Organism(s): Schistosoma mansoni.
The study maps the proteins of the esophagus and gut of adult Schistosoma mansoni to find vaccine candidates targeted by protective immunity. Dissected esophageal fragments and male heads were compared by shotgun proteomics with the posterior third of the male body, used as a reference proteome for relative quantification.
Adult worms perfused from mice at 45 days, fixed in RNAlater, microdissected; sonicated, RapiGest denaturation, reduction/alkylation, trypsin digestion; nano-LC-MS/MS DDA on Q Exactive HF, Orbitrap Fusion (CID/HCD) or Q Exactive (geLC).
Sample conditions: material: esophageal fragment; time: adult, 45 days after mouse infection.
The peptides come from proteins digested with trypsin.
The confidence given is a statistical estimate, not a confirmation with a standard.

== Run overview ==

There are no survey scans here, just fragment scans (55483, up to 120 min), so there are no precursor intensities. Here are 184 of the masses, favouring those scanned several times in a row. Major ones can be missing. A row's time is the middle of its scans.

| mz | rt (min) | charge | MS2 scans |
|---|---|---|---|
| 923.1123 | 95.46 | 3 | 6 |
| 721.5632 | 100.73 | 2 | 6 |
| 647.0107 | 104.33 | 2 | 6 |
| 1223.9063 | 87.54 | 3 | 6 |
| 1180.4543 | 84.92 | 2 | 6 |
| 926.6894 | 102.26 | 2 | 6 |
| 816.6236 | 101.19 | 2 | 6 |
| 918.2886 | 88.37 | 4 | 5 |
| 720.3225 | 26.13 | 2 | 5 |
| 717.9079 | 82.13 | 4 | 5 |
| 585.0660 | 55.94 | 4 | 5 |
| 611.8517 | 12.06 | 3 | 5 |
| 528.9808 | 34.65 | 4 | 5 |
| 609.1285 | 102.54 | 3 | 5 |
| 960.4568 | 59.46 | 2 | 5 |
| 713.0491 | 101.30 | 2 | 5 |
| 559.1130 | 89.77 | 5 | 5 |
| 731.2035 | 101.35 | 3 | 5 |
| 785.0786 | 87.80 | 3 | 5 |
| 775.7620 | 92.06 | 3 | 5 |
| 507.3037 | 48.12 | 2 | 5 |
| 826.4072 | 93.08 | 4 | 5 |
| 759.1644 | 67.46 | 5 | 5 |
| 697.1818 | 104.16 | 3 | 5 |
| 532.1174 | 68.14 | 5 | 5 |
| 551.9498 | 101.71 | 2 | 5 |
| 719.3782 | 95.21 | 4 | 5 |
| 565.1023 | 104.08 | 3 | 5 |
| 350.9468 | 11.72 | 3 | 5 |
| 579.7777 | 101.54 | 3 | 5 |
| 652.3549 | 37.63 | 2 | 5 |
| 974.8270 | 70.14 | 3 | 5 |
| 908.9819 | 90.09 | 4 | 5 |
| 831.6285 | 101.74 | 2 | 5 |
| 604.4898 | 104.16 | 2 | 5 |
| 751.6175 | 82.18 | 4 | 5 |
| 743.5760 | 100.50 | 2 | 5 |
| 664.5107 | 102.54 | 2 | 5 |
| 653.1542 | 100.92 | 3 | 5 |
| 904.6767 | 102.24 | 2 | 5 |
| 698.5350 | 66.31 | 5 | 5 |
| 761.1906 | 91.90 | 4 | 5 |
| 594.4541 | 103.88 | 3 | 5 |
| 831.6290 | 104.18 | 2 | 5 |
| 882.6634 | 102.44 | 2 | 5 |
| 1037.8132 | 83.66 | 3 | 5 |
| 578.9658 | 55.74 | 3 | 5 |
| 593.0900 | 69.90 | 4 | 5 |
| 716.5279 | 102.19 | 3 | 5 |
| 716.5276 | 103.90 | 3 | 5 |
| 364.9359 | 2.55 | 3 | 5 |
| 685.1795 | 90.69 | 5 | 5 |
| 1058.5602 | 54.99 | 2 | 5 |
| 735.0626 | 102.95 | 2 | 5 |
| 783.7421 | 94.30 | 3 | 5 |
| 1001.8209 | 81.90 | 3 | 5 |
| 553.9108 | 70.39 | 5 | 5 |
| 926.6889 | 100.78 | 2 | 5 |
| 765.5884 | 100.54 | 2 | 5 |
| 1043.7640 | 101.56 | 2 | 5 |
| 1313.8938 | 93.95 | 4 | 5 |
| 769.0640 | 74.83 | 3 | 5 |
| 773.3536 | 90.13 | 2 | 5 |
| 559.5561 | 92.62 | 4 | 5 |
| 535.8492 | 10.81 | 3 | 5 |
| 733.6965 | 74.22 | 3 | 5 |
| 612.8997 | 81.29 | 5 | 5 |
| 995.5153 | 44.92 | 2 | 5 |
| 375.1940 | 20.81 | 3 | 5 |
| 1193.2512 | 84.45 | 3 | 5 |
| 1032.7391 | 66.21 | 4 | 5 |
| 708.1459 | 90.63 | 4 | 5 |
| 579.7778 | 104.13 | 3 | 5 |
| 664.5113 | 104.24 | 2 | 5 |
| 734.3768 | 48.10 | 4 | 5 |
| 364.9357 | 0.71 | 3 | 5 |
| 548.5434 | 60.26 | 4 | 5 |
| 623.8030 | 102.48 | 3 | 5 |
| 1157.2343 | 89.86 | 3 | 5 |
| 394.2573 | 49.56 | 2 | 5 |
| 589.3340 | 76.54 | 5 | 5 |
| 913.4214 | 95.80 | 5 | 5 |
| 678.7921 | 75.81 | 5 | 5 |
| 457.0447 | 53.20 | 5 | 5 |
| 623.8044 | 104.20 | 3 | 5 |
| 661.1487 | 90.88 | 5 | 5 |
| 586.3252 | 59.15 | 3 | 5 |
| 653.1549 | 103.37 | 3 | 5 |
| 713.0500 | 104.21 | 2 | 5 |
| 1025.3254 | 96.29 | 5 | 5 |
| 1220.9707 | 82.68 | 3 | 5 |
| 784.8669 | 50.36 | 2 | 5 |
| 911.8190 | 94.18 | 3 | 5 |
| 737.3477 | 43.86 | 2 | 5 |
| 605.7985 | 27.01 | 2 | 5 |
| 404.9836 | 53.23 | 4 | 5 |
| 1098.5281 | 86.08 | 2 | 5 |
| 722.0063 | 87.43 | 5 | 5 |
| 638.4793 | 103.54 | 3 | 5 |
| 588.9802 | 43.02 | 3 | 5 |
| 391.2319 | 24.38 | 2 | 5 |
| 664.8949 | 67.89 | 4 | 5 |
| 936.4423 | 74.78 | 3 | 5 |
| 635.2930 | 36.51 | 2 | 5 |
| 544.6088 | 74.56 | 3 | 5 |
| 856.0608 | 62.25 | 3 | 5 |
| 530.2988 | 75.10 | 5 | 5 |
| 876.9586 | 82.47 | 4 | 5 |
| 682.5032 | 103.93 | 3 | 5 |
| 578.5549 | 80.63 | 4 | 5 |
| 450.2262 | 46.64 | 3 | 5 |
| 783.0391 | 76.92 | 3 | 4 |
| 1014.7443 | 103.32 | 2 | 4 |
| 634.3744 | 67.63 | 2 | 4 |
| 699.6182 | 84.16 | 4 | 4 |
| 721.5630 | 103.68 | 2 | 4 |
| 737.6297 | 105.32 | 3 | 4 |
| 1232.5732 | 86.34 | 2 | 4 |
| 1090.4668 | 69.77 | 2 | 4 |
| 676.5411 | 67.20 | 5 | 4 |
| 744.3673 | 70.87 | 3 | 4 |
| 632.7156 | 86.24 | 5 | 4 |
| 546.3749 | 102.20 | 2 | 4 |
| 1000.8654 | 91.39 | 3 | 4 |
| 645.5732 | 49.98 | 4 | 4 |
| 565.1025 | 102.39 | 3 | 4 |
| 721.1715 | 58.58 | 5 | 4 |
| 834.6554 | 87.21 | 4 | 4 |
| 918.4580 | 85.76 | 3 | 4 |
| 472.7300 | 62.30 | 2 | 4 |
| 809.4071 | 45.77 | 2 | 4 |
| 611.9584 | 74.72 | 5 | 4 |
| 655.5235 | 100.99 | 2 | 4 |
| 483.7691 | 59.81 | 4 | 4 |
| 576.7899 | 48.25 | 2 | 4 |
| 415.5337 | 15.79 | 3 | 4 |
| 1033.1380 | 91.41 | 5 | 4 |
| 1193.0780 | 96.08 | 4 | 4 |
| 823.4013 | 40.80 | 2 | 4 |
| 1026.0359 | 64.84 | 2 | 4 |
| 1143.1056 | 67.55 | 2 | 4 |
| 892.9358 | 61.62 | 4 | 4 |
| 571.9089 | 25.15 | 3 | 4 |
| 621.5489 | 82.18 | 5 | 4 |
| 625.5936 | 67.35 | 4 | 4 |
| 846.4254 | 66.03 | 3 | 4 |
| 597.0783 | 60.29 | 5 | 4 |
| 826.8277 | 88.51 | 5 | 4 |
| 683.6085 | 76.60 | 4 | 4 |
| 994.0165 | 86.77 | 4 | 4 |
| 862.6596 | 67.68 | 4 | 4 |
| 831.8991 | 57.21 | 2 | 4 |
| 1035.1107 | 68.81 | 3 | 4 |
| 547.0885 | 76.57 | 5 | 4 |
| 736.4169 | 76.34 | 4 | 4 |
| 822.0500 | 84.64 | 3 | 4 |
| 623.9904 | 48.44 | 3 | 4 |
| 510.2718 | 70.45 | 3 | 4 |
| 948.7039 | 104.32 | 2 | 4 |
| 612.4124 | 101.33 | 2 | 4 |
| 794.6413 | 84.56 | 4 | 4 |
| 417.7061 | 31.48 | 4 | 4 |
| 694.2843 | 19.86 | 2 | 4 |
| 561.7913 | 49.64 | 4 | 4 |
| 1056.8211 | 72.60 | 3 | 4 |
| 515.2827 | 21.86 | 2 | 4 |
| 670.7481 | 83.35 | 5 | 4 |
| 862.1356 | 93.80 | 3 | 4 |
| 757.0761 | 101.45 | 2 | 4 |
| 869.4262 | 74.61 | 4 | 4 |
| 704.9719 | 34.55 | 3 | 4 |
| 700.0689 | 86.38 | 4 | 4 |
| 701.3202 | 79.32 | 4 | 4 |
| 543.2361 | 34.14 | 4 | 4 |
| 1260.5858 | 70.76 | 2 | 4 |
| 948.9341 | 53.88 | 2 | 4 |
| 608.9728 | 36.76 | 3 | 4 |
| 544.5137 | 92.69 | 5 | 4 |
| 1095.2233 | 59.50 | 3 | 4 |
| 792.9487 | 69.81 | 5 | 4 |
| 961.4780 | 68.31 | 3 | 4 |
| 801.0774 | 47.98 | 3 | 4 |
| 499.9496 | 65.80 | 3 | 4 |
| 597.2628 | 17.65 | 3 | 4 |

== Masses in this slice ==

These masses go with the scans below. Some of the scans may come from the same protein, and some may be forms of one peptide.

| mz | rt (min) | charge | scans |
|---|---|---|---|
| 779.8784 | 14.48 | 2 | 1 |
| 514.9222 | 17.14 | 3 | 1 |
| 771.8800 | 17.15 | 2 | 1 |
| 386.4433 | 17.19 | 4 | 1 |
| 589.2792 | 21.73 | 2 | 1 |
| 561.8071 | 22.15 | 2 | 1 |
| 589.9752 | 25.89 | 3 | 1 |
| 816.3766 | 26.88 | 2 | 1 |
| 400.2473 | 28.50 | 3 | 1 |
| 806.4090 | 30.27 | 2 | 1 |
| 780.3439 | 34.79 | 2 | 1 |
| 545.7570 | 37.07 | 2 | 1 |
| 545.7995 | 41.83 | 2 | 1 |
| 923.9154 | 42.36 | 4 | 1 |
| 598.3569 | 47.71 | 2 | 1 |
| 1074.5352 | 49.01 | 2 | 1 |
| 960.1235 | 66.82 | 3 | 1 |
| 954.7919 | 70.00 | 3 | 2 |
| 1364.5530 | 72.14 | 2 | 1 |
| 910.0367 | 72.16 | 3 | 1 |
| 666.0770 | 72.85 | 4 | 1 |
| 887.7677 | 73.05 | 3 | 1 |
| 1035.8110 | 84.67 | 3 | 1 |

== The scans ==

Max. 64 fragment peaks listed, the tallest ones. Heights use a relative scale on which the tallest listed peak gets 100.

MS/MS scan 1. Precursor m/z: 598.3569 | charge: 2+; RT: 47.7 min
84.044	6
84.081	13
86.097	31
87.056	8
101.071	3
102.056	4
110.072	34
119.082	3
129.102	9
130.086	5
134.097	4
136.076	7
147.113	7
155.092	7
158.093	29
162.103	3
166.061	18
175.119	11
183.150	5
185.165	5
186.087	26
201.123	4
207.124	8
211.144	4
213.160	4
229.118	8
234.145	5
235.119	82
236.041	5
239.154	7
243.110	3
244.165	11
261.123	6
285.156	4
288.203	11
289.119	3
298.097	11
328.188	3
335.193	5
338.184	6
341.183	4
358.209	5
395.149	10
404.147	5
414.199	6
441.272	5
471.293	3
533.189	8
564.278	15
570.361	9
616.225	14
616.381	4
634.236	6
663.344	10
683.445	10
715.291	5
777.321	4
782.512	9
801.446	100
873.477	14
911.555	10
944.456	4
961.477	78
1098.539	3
Shortlist:
1) (+57.02)-GAVEVIVLNPK | 0.70
Protein: Filamin (A0A3Q0KB95), if the peptide is right
Peak identities: 84.044 = Imm-E-H2O, 84.081 = Imm-K-NH3, 86.097 = Imm-L/I, 87.056 = a(1)+, 102.056 = Imm-E, 129.102 = y(1)-H2O+, 130.086 = y(1)-NH3+, 147.113 = y(1)+, 158.093 = a(2)+, 186.087 = b(2)+, 244.165 = y(2)+, 285.156 = b(3)+, 328.188 = int(VEV), 341.183 = y(3)-NH3+, 358.209 = y(3)+, 414.199 = b(4)+, 441.272 = int(VEVI), 471.293 = y(4)+, 570.361 = y(5)+, 683.445 = y(6)+, 782.512 = y(7)+, 911.555 = y(8)+

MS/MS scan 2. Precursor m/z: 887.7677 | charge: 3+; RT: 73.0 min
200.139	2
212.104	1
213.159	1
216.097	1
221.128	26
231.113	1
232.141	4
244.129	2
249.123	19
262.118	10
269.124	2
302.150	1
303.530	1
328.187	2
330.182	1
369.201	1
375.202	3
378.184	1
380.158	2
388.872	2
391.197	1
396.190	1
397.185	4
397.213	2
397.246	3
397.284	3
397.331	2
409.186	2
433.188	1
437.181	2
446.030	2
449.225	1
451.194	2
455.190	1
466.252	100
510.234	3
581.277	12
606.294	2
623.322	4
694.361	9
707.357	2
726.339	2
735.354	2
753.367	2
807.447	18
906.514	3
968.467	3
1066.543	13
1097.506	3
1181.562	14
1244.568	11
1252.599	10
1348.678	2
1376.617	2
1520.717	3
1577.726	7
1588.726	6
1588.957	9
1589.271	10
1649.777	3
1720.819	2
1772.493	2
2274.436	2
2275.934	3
Shortlist:
1) TFFNIFTAAAGPGNADC(+57.02)VILDPHGR | 0.99
Protein: Filamin (A0A3Q0KB95)
Peak identities: 212.104 = int(GPG), 213.159 = int(VI), 221.128 = a(2)+, 231.113 = b(2)-H2O+, 232.141 = y(2)+, 244.129 = int(TAA), 249.123 = b(2)+, 262.118 = int(FN), 269.124 = int(PGN), 369.201 = y(3)+, 375.202 = int(FNI), 378.184 = b(3)-H2O+, 391.197 = int(FTAA), 396.190 = b(3)+, 409.186 = int(FFN), 449.225 = y(4)-NH3+, 455.190 = int(PGNAD), 466.252 = y(4)+, 510.234 = b(4)+, 581.277 = y(5)+, 606.294 = b(5)-NH3+, 623.322 = b(5)+, 694.361 = y(6)+, 753.367 = b(6)-NH3+, 807.447 = y(7)+, 906.514 = y(8)+, 1066.543 = y(9)+, 1181.562 = y(10)+, 1252.599 = y(11)+, 1520.717 = y(14)+, 1577.726 = y(15)+

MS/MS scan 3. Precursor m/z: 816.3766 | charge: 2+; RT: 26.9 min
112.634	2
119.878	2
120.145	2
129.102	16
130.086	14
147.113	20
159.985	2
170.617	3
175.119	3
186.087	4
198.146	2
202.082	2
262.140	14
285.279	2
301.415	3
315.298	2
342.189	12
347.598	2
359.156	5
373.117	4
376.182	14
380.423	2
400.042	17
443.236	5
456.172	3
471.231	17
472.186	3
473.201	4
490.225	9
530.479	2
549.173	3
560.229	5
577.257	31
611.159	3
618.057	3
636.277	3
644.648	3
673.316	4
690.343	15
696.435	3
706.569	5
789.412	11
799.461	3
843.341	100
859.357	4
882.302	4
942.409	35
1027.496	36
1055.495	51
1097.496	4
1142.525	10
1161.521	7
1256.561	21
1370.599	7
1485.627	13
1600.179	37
Shortlist:
1) GQREPC(+57.02)DVLSNNDK | 0.99
Protein: Filamin (A0A3Q0KB95)
Peak identities: 129.102 = y(1)-H2O+, 130.086 = y(1)-NH3+, 147.113 = y(1)+, 186.087 = b(2)+, 202.082 = int(SN), 262.140 = y(2)+, 342.189 = b(3)+, 359.156 = y(3)-NH3+, 373.117 = int(PC(+57.02)D), 376.182 = y(3)+, 443.236 = a(4)+, 471.231 = b(4)+, 472.186 = int(PC(+57.02)DV), 473.201 = y(4)-NH3+, 490.225 = y(4)+, 560.229 = y(5)-NH3+, 577.257 = y(5)+, 673.316 = y(6)-NH3+, 690.343 = y(6)+, 789.412 = y(7)+, 843.341 = b(7)+, 942.409 = b(8)+, 1027.496 = a(9)+, 1055.495 = b(9)+, 1142.525 = b(10)+, 1161.521 = y(10)+, 1256.561 = b(11)+, 1370.599 = b(12)+, 1485.627 = b(13)+

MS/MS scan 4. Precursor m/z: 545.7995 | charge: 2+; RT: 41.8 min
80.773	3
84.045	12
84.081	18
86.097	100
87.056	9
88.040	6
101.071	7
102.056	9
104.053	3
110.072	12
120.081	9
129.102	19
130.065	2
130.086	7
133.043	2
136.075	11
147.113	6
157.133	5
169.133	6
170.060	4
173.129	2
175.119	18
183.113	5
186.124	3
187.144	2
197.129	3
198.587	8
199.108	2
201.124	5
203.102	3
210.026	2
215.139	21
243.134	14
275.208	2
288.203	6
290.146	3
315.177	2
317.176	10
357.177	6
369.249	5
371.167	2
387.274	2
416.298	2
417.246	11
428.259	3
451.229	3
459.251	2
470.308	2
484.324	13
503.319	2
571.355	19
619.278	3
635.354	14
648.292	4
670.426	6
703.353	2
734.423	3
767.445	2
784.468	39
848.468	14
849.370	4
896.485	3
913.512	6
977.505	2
Shortlist:
1) LENVTM(+15.99)VLR | 0.99
Protein: Filamin (A0A3Q0KB95)
Peak identities: 84.045 = Imm-E-H2O, 86.097 = Imm-L/I, 87.056 = Imm-N, 102.056 = Imm-E, 104.053 = Imm-M, 175.119 = y(1)+, 215.139 = a(2)+, 243.134 = b(2)+, 288.203 = y(2)+, 357.177 = b(3)+, 387.274 = y(3)+, 470.308 = y(4)-CH4SO+, 571.355 = y(5)-CH4SO+, 635.354 = y(5)+, 670.426 = y(6)-CH4SO+, 734.423 = y(6)+, 784.468 = y(7)-CH4SO+, 848.468 = y(7)+, 913.512 = y(8)-CH4SO+, 977.505 = y(8)+

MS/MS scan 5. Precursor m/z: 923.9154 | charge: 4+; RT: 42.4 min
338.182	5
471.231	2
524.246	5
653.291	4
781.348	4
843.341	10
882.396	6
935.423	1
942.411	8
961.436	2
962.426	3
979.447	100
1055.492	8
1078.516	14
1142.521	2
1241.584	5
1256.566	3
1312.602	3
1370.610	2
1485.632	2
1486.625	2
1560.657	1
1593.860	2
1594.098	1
Against scan 3, the neutral mass is about 2060.89 Da heavier. The peaks in common include that scan's b(4)+, b(7)+, b(8)+, b(9)+, b(10)+, b(11)+, b(12)+ and b(13)+.
Shortlist:
1) GQREPC(+57.02)DVLSNNDKQQTYSC(+57.02)AYVPTQEGEYR | 0.99
Protein: Filamin (A0A3Q0KB95)
Peak identities: 338.182 = y(2)+, 471.231 = b(4)+, 524.246 = y(4)+, 653.291 = y(5)+, 781.348 = y(6)+, 843.341 = b(7)+, 882.396 = y(7)+, 935.423 = b(16)++, 942.411 = b(8)+, 961.436 = y(8)-H2O+, 962.426 = y(8)-NH3+, 979.447 = y(8)+, 1055.492 = b(9)+, 1078.516 = y(9)+, 1142.521 = b(10)+, 1241.584 = y(10)+, 1256.566 = b(11)+, 1370.610 = b(12)+, 1485.632 = b(13)+, 1486.625 = b(13)+ isotope

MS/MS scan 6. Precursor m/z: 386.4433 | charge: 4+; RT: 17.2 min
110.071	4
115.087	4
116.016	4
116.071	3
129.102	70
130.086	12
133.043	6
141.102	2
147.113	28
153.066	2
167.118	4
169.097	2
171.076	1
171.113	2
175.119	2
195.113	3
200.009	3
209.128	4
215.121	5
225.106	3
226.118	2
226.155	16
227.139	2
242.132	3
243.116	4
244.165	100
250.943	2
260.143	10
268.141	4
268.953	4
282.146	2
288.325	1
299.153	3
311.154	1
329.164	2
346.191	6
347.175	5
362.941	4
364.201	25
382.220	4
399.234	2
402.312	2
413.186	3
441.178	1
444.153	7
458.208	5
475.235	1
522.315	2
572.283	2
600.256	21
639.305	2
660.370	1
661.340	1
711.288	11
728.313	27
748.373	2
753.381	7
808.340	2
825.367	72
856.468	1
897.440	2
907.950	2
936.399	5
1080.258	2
Shortlist:
1) KMSQPQRPAC(+57.02)DPK | 0.99
Protein: Filamin (A0A3Q0KB95)
Peak identities: 129.102 = y(1)-H2O+, 130.086 = y(1)-NH3+, 133.043 = Imm-C(cam), 147.113 = y(1)+, 226.155 = y(2)-H2O+, 227.139 = y(2)-NH3+, 242.132 = b(2)-H2O+, 243.116 = b(2)-NH3+, 244.165 = y(2)+, 260.143 = b(2)+, 329.164 = b(3)-H2O+, 347.175 = b(3)+, 382.220 = int(PQR), 444.153 = int(PAC(+57.02)D), 458.208 = b(4)-NH3+, 475.235 = b(4)+, 572.283 = b(5)+

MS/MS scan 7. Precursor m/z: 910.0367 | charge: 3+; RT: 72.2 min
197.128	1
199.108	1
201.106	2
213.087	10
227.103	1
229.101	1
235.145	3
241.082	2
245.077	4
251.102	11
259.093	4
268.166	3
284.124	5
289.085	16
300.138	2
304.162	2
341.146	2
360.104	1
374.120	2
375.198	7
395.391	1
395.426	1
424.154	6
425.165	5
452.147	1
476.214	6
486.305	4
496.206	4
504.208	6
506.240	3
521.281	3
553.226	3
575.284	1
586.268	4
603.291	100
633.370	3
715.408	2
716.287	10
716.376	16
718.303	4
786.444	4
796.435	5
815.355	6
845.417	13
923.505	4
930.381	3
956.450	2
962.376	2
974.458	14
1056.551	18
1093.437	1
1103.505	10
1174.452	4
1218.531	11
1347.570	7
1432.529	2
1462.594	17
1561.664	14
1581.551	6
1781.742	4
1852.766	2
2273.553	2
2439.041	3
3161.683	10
Shortlist:
1) (+42.01)-MDYPDPDAGYVDEDEEEIPMAER | 0.99
Protein: Filamin (A0A3Q0KB95)
Peak identities: 201.106 = int(PM-CO), 213.087 = int(PD), 229.101 = int(PM), 241.082 = int(EE-H2O), 245.077 = int(DE), 259.093 = int(EE), 284.124 = int(PDA), 289.085 = b(2)+, 300.138 = int(PMA), 304.162 = y(2)+, 341.146 = int(PDAG), 360.104 = int(DED), 374.120 = int(EDE), 375.198 = y(3)+, 424.154 = a(3)+, 425.165 = int(PDPD), 452.147 = b(3)+, 496.206 = int(PDPDA), 504.208 = int(PDAGY), 506.240 = y(4)+, 553.226 = int(PDPDAG), 586.268 = y(5)-NH3+, 603.291 = y(5)+, 716.376 = y(6)+, 845.417 = y(7)+, 956.450 = y(8)-H2O+, 974.458 = y(8)+, 1103.505 = y(9)+, 1218.531 = y(10)+, 1347.570 = y(11)+, 1462.594 = y(12)+, 1561.664 = y(13)+, 1781.742 = y(15)+

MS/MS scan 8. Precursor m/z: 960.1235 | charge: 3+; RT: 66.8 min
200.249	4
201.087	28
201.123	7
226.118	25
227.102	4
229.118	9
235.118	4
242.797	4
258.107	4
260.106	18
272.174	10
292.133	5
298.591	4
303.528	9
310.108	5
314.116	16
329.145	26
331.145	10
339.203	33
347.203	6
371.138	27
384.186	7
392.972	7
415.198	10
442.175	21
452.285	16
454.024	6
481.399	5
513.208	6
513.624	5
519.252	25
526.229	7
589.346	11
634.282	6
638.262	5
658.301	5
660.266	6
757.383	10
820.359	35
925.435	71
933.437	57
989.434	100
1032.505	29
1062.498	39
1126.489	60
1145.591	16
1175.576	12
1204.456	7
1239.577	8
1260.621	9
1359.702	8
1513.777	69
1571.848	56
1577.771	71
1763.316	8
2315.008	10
Shortlist:
1) EAMGAAEQWLDVPQLIHPEEM(+15.99)TNPR | 0.90
Protein: Filamin (A0A3Q0KB95)
Peak identities: 201.087 = b(2)+, 260.106 = int(AMG), 272.174 = y(2)+, 314.116 = b(3)-H2O+, 329.145 = int(AEQ), 331.145 = int(AMGA), 339.203 = int(PQL), 371.138 = b(4)-H2O+, 415.198 = int(WLD), 442.175 = b(5)-H2O+, 452.285 = int(PQLI), 513.208 = b(6)-H2O+, 589.346 = int(PQLIH), 660.266 = b(7)+, 925.435 = y(8)-CH4SO+, 989.434 = y(8)+, 1062.498 = y(9)-CH4SO+, 1126.489 = y(9)+, 1175.576 = y(10)-CH4SO+, 1239.577 = y(10)+, 1513.777 = y(13)-CH4SO+, 1577.771 = y(13)+
Likely co-fragmented peptide: IDVGSDADLVIWDGDATR/2 at m/z 959.46, with 229.118 = b(2)+, 347.203 = y(3)+, 519.252 = y(5)+, 634.282 = y(6)+, 658.301 = b(7)+, 820.359 = y(7)+, 933.437 = y(8)+, 1032.505 = y(9)+, 1145.591 = y(10)+, 1260.621 = y(11)+

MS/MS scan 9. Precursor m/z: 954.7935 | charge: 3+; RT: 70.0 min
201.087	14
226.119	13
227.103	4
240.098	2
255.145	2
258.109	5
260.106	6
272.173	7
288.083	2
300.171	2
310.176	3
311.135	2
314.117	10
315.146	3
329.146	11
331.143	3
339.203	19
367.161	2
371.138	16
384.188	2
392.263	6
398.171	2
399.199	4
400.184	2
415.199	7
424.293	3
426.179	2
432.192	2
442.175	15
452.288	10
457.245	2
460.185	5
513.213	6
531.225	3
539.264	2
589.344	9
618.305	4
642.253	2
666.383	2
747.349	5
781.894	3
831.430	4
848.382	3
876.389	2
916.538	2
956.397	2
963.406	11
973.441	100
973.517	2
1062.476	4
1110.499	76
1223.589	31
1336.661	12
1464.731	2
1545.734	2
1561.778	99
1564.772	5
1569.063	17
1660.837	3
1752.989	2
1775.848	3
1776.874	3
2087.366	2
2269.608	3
Compared with scan 8, this peptide measures about 15.99 Da lighter. The peaks in common include scan 8's b(2)+ and y(2)+. Moved by the same mass: scan 8's y(8)+ to 973.441, y(9)+ to 1110.499, y(10)+ to 1223.589, y(13)+ to 1561.778.
Shortlist:
1) EAMGAAEQWLDVPQLIHPEEMTNPR | 0.99
Protein: Filamin (A0A3Q0KB95)
Peak identities: 201.087 = b(2)+, 226.119 = int(PQ), 227.103 = int(PE), 240.098 = int(EQ-H2O), 255.145 = y(2)-NH3+, 258.109 = int(EQ), 260.106 = int(AMG), 272.173 = y(2)+, 300.171 = int(WL), 311.135 = int(AEQ-H2O), 314.117 = b(3)-H2O+, 315.146 = int(QW), 329.146 = int(AEQ), 331.143 = int(AMGA), 339.203 = int(PQL), 371.138 = b(4)-H2O+, 400.184 = int(AAEQ), 415.199 = int(WLD), 432.192 = a(5)+, 442.175 = b(5)-H2O+, 452.288 = int(PQLI), 460.185 = b(5)+, 513.213 = b(6)-H2O+, 531.225 = b(6)+, 589.344 = int(PQLIH), 618.305 = y(5)+, 642.253 = b(7)-H2O+, 747.349 = y(6)+, 876.389 = y(7)+, 956.397 = b(9)-H2O+, 973.441 = y(8)+, 1110.499 = y(9)+, 1223.589 = y(10)+, 1336.661 = y(11)+, 1464.731 = y(12)+, 1561.778 = y(13)+, 1660.837 = y(14)+, 1775.848 = y(15)+

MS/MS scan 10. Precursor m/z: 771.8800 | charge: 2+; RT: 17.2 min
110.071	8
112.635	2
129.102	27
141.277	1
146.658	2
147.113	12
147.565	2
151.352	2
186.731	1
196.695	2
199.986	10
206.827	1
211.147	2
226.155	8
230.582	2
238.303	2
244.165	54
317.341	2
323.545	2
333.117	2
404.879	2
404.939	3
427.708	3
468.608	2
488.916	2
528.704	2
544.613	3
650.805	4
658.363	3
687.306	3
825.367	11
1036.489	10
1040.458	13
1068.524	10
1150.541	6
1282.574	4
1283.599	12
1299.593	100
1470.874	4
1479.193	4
Shortlist:
1) KMSQPQRPAC(+57.02)DPK | 0.90
Protein: Filamin (A0A3Q0KB95)
Peak identities: 129.102 = y(1)-H2O+, 147.113 = y(1)+, 226.155 = y(2)-H2O+, 244.165 = y(2)+, 687.306 = y(6)+, 1068.524 = y(9)+, 1282.574 = b(11)-NH3+, 1299.593 = b(11)+

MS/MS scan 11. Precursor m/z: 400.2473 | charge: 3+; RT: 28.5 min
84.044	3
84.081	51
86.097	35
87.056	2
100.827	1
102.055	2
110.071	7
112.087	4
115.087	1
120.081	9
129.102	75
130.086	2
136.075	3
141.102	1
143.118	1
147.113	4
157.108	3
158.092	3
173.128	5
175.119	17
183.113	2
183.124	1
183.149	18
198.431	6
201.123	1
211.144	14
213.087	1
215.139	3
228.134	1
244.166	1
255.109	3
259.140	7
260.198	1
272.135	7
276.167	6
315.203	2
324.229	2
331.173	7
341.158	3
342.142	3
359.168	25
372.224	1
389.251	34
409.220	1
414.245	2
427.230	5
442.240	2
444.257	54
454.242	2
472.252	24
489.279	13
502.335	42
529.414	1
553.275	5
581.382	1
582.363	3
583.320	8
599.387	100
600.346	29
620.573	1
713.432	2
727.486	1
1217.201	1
Shortlist:
1) RDSIKPLITR | 0.99
Protein: Filamin (A0A3Q0KB95)
Peak identities: 84.081 = Imm-K-NH3, 86.097 = Imm-L/I, 112.087 = Imm-R-NH3, 157.108 = y(1)-H2O+, 158.092 = y(1)-NH3+, 173.128 = int(SI-CO), 175.119 = y(1)+, 183.113 = int(SI-H2O), 183.149 = int(PL-CO), 201.123 = int(SI), 211.144 = int(PL), 215.139 = int(IT), 255.109 = b(2)-NH3+, 259.140 = y(2)-NH3+, 272.135 = b(2)+, 276.167 = y(2)+, 324.229 = int(PLI), 331.173 = a(3)+, 341.158 = b(3)-H2O+, 342.142 = b(3)-NH3+, 359.168 = b(3)+, 372.224 = y(3)-NH3+, 389.251 = y(3)+, 444.257 = a(4)+, 454.242 = b(4)-H2O+, 472.252 = b(4)+, 502.335 = y(4)+, 581.382 = y(5)-H2O+, 582.363 = y(5)-NH3+, 583.320 = b(5)-NH3+, 599.387 = y(5)+, 600.346 = b(5)+, 727.486 = y(6)+

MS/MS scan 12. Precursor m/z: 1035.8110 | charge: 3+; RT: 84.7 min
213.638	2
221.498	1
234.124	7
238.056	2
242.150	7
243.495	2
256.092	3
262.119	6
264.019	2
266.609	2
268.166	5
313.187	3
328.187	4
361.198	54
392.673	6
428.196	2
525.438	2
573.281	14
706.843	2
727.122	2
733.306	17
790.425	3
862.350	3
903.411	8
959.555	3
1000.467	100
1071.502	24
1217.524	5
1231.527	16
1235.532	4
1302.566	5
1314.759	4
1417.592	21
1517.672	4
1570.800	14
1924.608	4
Shortlist:
1) NFTTDWNDGIAIGALVDAC(+57.02)APGLC(+57.02)PDWR | 0.90
Protein: Filamin (A0A3Q0KB95)
Peak identities: 234.124 = a(2)+, 242.150 = int(GIA), 262.119 = b(2)+, 268.166 = int(PGL), 313.187 = int(AIGA), 328.187 = int(LVD), 361.198 = y(2)+, 428.196 = int(PGLC(+57.02)), 573.281 = y(4)+, 733.306 = y(5)+, 903.411 = y(7)+, 1000.467 = y(8)+, 1071.502 = y(9)+, 1217.524 = b(11)-H2O+, 1231.527 = y(10)+, 1235.532 = b(11)+, 1302.566 = y(11)+, 1417.592 = y(12)+

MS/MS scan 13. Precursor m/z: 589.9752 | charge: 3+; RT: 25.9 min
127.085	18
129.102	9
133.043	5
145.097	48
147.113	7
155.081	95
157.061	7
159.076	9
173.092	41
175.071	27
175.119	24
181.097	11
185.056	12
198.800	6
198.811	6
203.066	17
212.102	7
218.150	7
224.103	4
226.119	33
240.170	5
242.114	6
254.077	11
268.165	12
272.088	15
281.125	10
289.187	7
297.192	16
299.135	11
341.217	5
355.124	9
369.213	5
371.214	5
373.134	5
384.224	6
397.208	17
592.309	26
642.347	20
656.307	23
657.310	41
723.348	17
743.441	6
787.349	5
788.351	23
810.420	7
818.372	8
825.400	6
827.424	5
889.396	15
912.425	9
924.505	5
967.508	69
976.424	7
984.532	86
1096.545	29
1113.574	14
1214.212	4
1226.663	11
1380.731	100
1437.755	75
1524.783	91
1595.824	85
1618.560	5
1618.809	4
Shortlist:
1) ATASGPGIEPTGNQVGRR | 0.99
Protein: Filamin (A0A3Q0KB95)
Peak identities: 145.097 = a(2)+, 155.081 = b(2)-H2O+, 159.076 = int(AS), 173.092 = b(2)+, 175.119 = y(1)+, 212.102 = int(GPG), 224.103 = int(SGP-H2O), 226.119 = b(3)-H2O+, 242.114 = int(SGP), 268.165 = int(PGI), 299.135 = int(SGPG), 371.214 = y(3)-NH3+, 397.208 = int(PGIE), 642.347 = y(12)++, 967.508 = y(9)-NH3+, 984.532 = y(9)+, 1096.545 = y(10)-NH3+, 1113.574 = y(10)+, 1226.663 = y(11)+, 1380.731 = y(13)+, 1437.755 = y(14)+, 1524.783 = y(15)+, 1595.824 = y(16)+

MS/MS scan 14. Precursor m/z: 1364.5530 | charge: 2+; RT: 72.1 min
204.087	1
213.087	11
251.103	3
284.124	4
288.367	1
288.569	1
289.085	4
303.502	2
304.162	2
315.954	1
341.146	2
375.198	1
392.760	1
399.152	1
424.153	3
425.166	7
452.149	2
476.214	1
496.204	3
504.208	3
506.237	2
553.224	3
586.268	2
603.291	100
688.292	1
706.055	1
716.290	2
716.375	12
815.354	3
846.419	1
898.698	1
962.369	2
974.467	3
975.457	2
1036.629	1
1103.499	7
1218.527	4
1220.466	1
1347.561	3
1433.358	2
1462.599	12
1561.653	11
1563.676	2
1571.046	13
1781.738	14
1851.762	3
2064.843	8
The same neutral mass as scan 7, at another charge and at about the same time. Recurring here: that scan's y(6)+, y(8)+, y(9)+, y(10)+, y(11)+, y(12)+, y(13)+ and y(15)+.
Shortlist:
1) (+42.01)-MDYPDPDAGYVDEDEEEIPMAER | 0.99
Protein: Filamin (A0A3Q0KB95)
Peak identities: 213.087 = int(PD), 284.124 = int(PDA), 289.085 = b(2)+, 304.162 = y(2)+, 341.146 = int(PDAG), 375.198 = y(3)+, 399.152 = int(DPDA), 424.153 = a(3)+, 425.166 = int(PDPD), 452.149 = b(3)+, 496.204 = int(PDPDA), 504.208 = int(PDAGY), 506.237 = y(4)+, 553.224 = int(PDPDAG), 586.268 = y(5)-NH3+, 603.291 = y(5)+, 716.375 = y(6)+, 974.467 = y(8)+, 1103.499 = y(9)+, 1218.527 = y(10)+, 1347.561 = y(11)+, 1462.599 = y(12)+, 1561.653 = y(13)+, 1781.738 = y(15)+, 2064.843 = y(18)+

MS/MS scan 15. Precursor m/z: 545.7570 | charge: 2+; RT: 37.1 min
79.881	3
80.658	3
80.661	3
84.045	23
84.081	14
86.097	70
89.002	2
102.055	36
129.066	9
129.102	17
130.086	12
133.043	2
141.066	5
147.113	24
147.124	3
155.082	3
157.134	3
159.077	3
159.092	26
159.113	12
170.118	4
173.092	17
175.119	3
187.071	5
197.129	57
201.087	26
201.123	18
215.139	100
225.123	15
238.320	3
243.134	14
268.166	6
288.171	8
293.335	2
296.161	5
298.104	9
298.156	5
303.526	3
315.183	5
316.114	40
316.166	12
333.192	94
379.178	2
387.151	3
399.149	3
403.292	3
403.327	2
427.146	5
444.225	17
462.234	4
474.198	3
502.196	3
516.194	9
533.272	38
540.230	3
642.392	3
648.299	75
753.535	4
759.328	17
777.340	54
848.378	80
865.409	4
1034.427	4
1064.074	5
Shortlist:
1) ELAEDAEWK | 0.99
Protein: Filamin (A0A3Q0KB95)
Peak identities: 84.045 = Imm-E-H2O, 84.081 = Imm-K-NH3, 86.097 = Imm-L/I, 102.055 = a(1)+, 129.102 = y(1)-H2O+, 130.086 = y(1)-NH3+, 147.113 = y(1)+, 159.077 = int(DA-CO), 159.092 = Imm-W, 173.092 = int(AE-CO), 187.071 = int(DA), 201.087 = int(AE), 215.139 = a(2)+, 225.123 = b(2)-H2O+, 243.134 = b(2)+, 296.161 = b(3)-H2O+, 298.104 = int(AED-H2O), 315.183 = y(2)-H2O+, 316.114 = int(AED), 316.166 = y(2)-NH3+, 333.192 = y(2)+, 387.151 = int(AEDA), 444.225 = y(3)-H2O+, 462.234 = y(3)+, 502.196 = int(DAEW), 533.272 = y(4)+, 540.230 = b(5)-H2O+, 648.299 = y(5)+, 759.328 = y(6)-H2O+, 777.340 = y(6)+, 848.378 = y(7)+

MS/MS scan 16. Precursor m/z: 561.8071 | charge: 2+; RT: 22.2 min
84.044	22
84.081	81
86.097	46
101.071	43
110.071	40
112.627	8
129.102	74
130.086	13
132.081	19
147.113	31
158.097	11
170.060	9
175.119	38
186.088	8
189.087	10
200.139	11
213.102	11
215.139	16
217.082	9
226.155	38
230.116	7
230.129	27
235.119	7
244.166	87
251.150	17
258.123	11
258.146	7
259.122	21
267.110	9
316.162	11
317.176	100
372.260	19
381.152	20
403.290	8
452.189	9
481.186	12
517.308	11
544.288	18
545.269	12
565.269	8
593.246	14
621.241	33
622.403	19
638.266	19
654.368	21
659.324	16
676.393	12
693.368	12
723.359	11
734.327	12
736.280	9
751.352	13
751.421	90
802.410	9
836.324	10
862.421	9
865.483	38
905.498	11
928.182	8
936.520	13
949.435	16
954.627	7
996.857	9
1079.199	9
Shortlist:
1) WANEHLKPK | 0.99
Protein: Filamin (A0A3Q0KB95)
Peak identities: 84.044 = Imm-E-H2O, 84.081 = Imm-K-NH3, 86.097 = Imm-L/I, 110.071 = Imm-H, 129.102 = y(1)-H2O+, 130.086 = y(1)-NH3+, 147.113 = y(1)+, 226.155 = y(2)-H2O+, 230.129 = a(2)+, 244.166 = y(2)+, 258.123 = b(2)+, 372.260 = y(3)+, 381.152 = int(NEH), 452.189 = int(ANEH), 621.241 = b(5)-NH3+, 622.403 = y(5)+, 638.266 = b(5)+, 723.359 = a(6)+, 734.327 = b(6)-NH3+, 751.352 = b(6)+, 862.421 = b(7)-NH3+, 865.483 = y(7)+, 936.520 = y(8)+

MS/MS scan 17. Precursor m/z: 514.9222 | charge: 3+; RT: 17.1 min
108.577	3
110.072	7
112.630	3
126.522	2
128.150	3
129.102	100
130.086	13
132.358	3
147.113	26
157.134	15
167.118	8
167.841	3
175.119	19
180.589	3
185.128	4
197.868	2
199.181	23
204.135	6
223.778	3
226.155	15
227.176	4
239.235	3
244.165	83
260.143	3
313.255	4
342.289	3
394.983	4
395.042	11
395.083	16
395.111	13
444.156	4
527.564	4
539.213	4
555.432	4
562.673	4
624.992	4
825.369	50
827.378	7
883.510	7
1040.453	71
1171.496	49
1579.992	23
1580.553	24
Same neutral mass as scan 6, at another charge and at about the same time. Shared peaks include scan 6's b(2)+, y(1)+ and y(2)+.
Shortlist:
1) KMSQPQRPAC(+57.02)DPK | 0.90
Protein: Filamin (A0A3Q0KB95)
Peak identities: 129.102 = y(1)-H2O+, 130.086 = y(1)-NH3+, 147.113 = y(1)+, 226.155 = y(2)-H2O+, 244.165 = y(2)+, 260.143 = b(2)+

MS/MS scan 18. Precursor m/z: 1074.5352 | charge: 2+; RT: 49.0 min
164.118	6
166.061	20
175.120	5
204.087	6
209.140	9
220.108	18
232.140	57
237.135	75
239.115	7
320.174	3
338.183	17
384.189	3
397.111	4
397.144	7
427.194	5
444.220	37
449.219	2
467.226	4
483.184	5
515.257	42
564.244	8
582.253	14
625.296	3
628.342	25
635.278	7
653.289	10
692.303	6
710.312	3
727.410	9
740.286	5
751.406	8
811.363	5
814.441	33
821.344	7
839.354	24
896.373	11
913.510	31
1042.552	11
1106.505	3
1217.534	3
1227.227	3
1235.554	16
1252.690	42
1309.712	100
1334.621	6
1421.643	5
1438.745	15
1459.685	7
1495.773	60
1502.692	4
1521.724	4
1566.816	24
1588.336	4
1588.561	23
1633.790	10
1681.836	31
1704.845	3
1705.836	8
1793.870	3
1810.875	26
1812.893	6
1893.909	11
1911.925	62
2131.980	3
Shortlist:
1) VHTEDAGEGPLEVSVIAPDGR | 0.99
Protein: Filamin (A0A3Q0KB95)
Peak identities: 175.120 = y(1)+, 209.140 = a(2)+, 232.140 = y(2)+, 237.135 = b(2)+, 239.115 = int(HT), 320.174 = b(3)-H2O+, 338.183 = b(3)+, 427.194 = y(4)-NH3+, 444.220 = y(4)+, 449.219 = b(4)-H2O+, 467.226 = b(4)+, 483.184 = int(HTED), 515.257 = y(5)+, 564.244 = b(5)-H2O+, 582.253 = b(5)+, 625.296 = a(6)+, 628.342 = y(6)+, 635.278 = b(6)-H2O+, 653.289 = b(6)+, 692.303 = b(7)-H2O+, 710.312 = b(7)+, 727.410 = y(7)+, 811.363 = a(8)+, 814.441 = y(8)+, 821.344 = b(8)-H2O+, 839.354 = b(8)+, 896.373 = b(9)+, 913.510 = y(9)+, 1042.552 = y(10)+, 1106.505 = b(11)+, 1217.534 = b(12)-H2O+, 1235.554 = b(12)+, 1252.690 = y(12)+, 1309.712 = y(13)+, 1334.621 = b(13)+, 1421.643 = b(14)+, 1438.745 = y(14)+, 1495.773 = y(15)+, 1566.816 = y(16)+, 1681.836 = y(17)+, 1704.845 = b(17)+, 1793.870 = y(18)-NH3+, 1810.875 = y(18)+, 1893.909 = y(19)-H2O+, 1911.925 = y(19)+

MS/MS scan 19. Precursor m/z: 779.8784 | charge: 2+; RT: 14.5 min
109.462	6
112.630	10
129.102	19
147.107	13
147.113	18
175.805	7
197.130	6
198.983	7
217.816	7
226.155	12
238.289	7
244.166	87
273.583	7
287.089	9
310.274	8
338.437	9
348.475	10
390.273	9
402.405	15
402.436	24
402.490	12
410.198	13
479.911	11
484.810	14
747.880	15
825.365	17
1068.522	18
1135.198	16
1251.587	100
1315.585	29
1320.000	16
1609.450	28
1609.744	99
Relative to scan 10, this peptide measures about 16.00 Da heavier. Shared peaks include scan 10's y(1)+, y(2)+ and y(9)+. Shifted by that mass: scan 10's b(11)+ to 1315.585.
Shortlist:
1) KM(+15.99)SQPQRPAC(+57.02)DPK | 0.90
Protein: Filamin (A0A3Q0KB95)
Peak identities: 129.102 = y(1)-H2O+, 147.113 = y(1)+, 226.155 = y(2)-H2O+, 244.166 = y(2)+, 747.880 = precursor-CH4SO++, 1068.522 = y(9)+, 1251.587 = b(11)-CH4SO+, 1315.585 = b(11)+

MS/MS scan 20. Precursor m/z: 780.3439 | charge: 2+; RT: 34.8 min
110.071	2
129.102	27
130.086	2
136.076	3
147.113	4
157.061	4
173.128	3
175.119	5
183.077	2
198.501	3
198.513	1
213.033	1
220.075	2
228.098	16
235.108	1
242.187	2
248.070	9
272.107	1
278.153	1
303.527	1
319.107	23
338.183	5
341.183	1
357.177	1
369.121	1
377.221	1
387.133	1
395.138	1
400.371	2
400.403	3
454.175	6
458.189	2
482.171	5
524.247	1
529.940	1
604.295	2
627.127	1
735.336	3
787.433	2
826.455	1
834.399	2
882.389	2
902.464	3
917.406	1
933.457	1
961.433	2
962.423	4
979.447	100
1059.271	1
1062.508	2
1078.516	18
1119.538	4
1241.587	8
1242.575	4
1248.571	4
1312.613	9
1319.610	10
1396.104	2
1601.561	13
Against scan 5, this peptide measures about 2132.96 Da lighter. Shared peaks include that scan's y(2)+, y(4)+, y(7)+, y(8)+, y(9)+ and y(10)+.
Shortlist:
1) SC(+57.02)AYVPTQEGEYR | 0.99
Protein: Filamin (A0A3Q0KB95)
Peak identities: 136.076 = Imm-Y, 175.119 = y(1)+, 220.075 = a(2)+, 235.108 = int(AY), 248.070 = b(2)+, 319.107 = b(3)+, 338.183 = y(2)+, 395.138 = int(C(+57.02)AY), 454.175 = a(4)+, 482.171 = b(4)+, 524.247 = y(4)+, 882.389 = y(7)+, 961.433 = y(8)-H2O+, 962.423 = y(8)-NH3+, 979.447 = y(8)+, 1078.516 = y(9)+, 1241.587 = y(10)+, 1312.613 = y(11)+

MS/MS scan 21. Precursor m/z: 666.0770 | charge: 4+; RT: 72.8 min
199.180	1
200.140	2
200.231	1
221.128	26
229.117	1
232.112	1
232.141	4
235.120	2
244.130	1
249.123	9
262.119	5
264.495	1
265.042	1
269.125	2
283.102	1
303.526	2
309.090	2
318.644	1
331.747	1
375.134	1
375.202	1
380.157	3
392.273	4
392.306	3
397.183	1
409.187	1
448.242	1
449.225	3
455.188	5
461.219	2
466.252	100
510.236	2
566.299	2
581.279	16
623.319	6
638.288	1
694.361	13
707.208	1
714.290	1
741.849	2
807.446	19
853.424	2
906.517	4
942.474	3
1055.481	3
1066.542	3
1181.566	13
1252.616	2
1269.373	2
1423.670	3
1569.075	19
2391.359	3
Same neutral mass as scan 2, at another charge and at about the same time. Recurring here: that scan's y(4)+, y(5)+, y(6)+, y(7)+, y(8)+, y(9)+, y(10)+ and y(11)+.
Shortlist:
1) TFFNIFTAAAGPGNADC(+57.02)VILDPHGR | 0.99
Protein: Filamin (A0A3Q0KB95)
Peak identities: 221.128 = a(2)+, 229.117 = int(LD), 232.141 = y(2)+, 235.120 = int(PH), 244.130 = int(TAA), 249.123 = b(2)+, 262.119 = int(FN), 269.125 = int(PGN), 375.134 = int(DC(+57.02)V), 375.202 = int(FNI), 409.187 = int(FFN), 448.242 = y(4)-H2O+, 449.225 = y(4)-NH3+, 455.188 = int(PGNAD), 466.252 = y(4)+, 510.236 = b(4)+, 581.279 = y(5)+, 623.319 = b(5)+, 694.361 = y(6)+, 807.446 = y(7)+, 853.424 = b(7)-H2O+, 906.517 = y(8)+, 942.474 = b(8)+, 1066.542 = y(9)+, 1181.566 = y(10)+, 1252.616 = y(11)+, 1423.670 = y(13)+

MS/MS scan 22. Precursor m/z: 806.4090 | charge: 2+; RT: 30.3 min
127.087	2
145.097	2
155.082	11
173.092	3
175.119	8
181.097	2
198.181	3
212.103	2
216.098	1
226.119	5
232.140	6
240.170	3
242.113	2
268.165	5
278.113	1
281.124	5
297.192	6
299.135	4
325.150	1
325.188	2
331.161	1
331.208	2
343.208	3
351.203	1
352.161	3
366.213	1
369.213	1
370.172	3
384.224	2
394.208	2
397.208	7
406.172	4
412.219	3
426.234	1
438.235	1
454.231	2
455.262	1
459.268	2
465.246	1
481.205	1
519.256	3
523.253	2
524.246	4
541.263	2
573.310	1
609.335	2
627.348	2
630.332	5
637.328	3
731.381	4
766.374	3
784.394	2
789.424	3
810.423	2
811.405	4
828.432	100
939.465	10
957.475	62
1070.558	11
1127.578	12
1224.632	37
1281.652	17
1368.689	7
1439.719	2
Compared with scan 13, this peptide measures about 156.10 Da lighter. The peaks in common include that scan's b(2)+ and y(1)+. Moved by the same mass: that scan's y(9)+ to 828.432 (y(8)+ here), y(10)+ to 957.475 (y(9)+ here), y(11)+ to 1070.558 (y(10)+ here), y(13)+ to 1224.632 (y(12)+ here), y(14)+ to 1281.652 (y(13)+ here).
Shortlist:
1) ATASGPGIEPTGNQVGR | 0.99
Protein: Filamin (A0A3Q0KB95)
Peak identities: 145.097 = a(2)+, 155.082 = b(2)-H2O+, 173.092 = b(2)+, 175.119 = y(1)+, 212.103 = int(GPG), 216.098 = int(ASG), 226.119 = b(3)-H2O+, 232.140 = y(2)+, 242.113 = int(SGP), 268.165 = int(PGI), 299.135 = int(SGPG), 325.188 = int(GPGI), 331.161 = b(4)+, 331.208 = y(3)+, 370.172 = b(5)-H2O+, 397.208 = int(PGIE), 459.268 = y(4)+, 524.246 = b(7)-H2O+, 573.310 = y(5)+, 630.332 = y(6)+, 637.328 = b(8)-H2O+, 731.381 = y(7)+, 766.374 = b(9)-H2O+, 810.423 = y(8)-H2O+, 811.405 = y(8)-NH3+, 828.432 = y(8)+, 939.465 = y(9)-H2O+, 957.475 = y(9)+, 1070.558 = y(10)+, 1127.578 = y(11)+, 1224.632 = y(12)+, 1281.652 = y(13)+, 1368.689 = y(14)+, 1439.719 = y(15)+

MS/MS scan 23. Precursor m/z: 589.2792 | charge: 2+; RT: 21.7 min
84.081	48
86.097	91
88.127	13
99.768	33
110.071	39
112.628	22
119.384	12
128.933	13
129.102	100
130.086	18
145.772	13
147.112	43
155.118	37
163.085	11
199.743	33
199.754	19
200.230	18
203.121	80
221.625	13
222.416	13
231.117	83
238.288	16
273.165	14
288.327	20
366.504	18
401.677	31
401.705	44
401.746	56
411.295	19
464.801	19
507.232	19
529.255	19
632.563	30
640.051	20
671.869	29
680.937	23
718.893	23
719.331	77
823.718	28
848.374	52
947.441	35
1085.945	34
Shortlist:
1) VMVEGAQGDGSK | 0.90
Protein: Filamin (A0A3Q0KB95)
Peak identities: 84.081 = Imm-K-NH3, 129.102 = y(1)-H2O+, 130.086 = y(1)-NH3+, 147.112 = y(1)+, 203.121 = a(2)+, 231.117 = b(2)+, 719.331 = y(8)+, 848.374 = y(9)+, 947.441 = y(10)+

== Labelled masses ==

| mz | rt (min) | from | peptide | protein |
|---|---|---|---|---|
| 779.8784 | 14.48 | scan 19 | KM(+15.99)SQPQRPAC(+57.02)DPK | Filamin (A0A3Q0KB95) |
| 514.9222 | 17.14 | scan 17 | KMSQPQRPAC(+57.02)DPK | Filamin (A0A3Q0KB95) |
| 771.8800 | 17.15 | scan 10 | KMSQPQRPAC(+57.02)DPK | Filamin (A0A3Q0KB95) |
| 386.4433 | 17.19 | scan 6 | KMSQPQRPAC(+57.02)DPK | Filamin (A0A3Q0KB95) |
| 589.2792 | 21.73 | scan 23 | VMVEGAQGDGSK | Filamin (A0A3Q0KB95) |
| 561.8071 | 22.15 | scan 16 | WANEHLKPK | Filamin (A0A3Q0KB95) |
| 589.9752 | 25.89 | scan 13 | ATASGPGIEPTGNQVGRR | Filamin (A0A3Q0KB95) |
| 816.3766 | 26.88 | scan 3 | GQREPC(+57.02)DVLSNNDK | Filamin (A0A3Q0KB95) |
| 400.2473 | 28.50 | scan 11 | RDSIKPLITR | Filamin (A0A3Q0KB95) |
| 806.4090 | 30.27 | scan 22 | ATASGPGIEPTGNQVGR | Filamin (A0A3Q0KB95) |
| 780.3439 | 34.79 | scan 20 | SC(+57.02)AYVPTQEGEYR | Filamin (A0A3Q0KB95) |
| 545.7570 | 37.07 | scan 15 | ELAEDAEWK | Filamin (A0A3Q0KB95) |
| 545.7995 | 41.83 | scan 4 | LENVTM(+15.99)VLR | Filamin (A0A3Q0KB95) |
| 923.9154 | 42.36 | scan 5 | GQREPC(+57.02)DVLSNNDKQQTYSC(+57.02)AYVPTQEGEYR | Filamin (A0A3Q0KB95) |
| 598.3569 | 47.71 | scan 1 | (+57.02)-GAVEVIVLNPK (uncertain) | Filamin (A0A3Q0KB95), if the peptide is right |
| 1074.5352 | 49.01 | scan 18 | VHTEDAGEGPLEVSVIAPDGR | Filamin (A0A3Q0KB95) |
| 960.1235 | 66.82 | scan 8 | EAMGAAEQWLDVPQLIHPEEM(+15.99)TNPR | Filamin (A0A3Q0KB95) |
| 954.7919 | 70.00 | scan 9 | EAMGAAEQWLDVPQLIHPEEMTNPR | Filamin (A0A3Q0KB95) |
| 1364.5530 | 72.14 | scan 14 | (+42.01)-MDYPDPDAGYVDEDEEEIPMAER | Filamin (A0A3Q0KB95) |
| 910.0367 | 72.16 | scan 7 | (+42.01)-MDYPDPDAGYVDEDEEEIPMAER | Filamin (A0A3Q0KB95) |
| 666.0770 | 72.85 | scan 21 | TFFNIFTAAAGPGNADC(+57.02)VILDPHGR | Filamin (A0A3Q0KB95) |
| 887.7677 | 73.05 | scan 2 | TFFNIFTAAAGPGNADC(+57.02)VILDPHGR | Filamin (A0A3Q0KB95) |
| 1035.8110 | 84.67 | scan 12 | NFTTDWNDGIAIGALVDAC(+57.02)APGLC(+57.02)PDWR | Filamin (A0A3Q0KB95) |

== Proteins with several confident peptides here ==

- Scans 2, 3, 4, 5, 6, 7, 8, 9, 10, 11, 12, 13, 14, 15, 16, 17, 18, 19, 20, 21, 22 and 23: 16 peptides of Filamin (A0A3Q0KB95). These scans cover residues 1-32, 42-50, 93-101, 177-204, 217-241, 315-345, 362-426, 493-505 and 529-549 of its 2483 residues. Scan 1 may belong here too.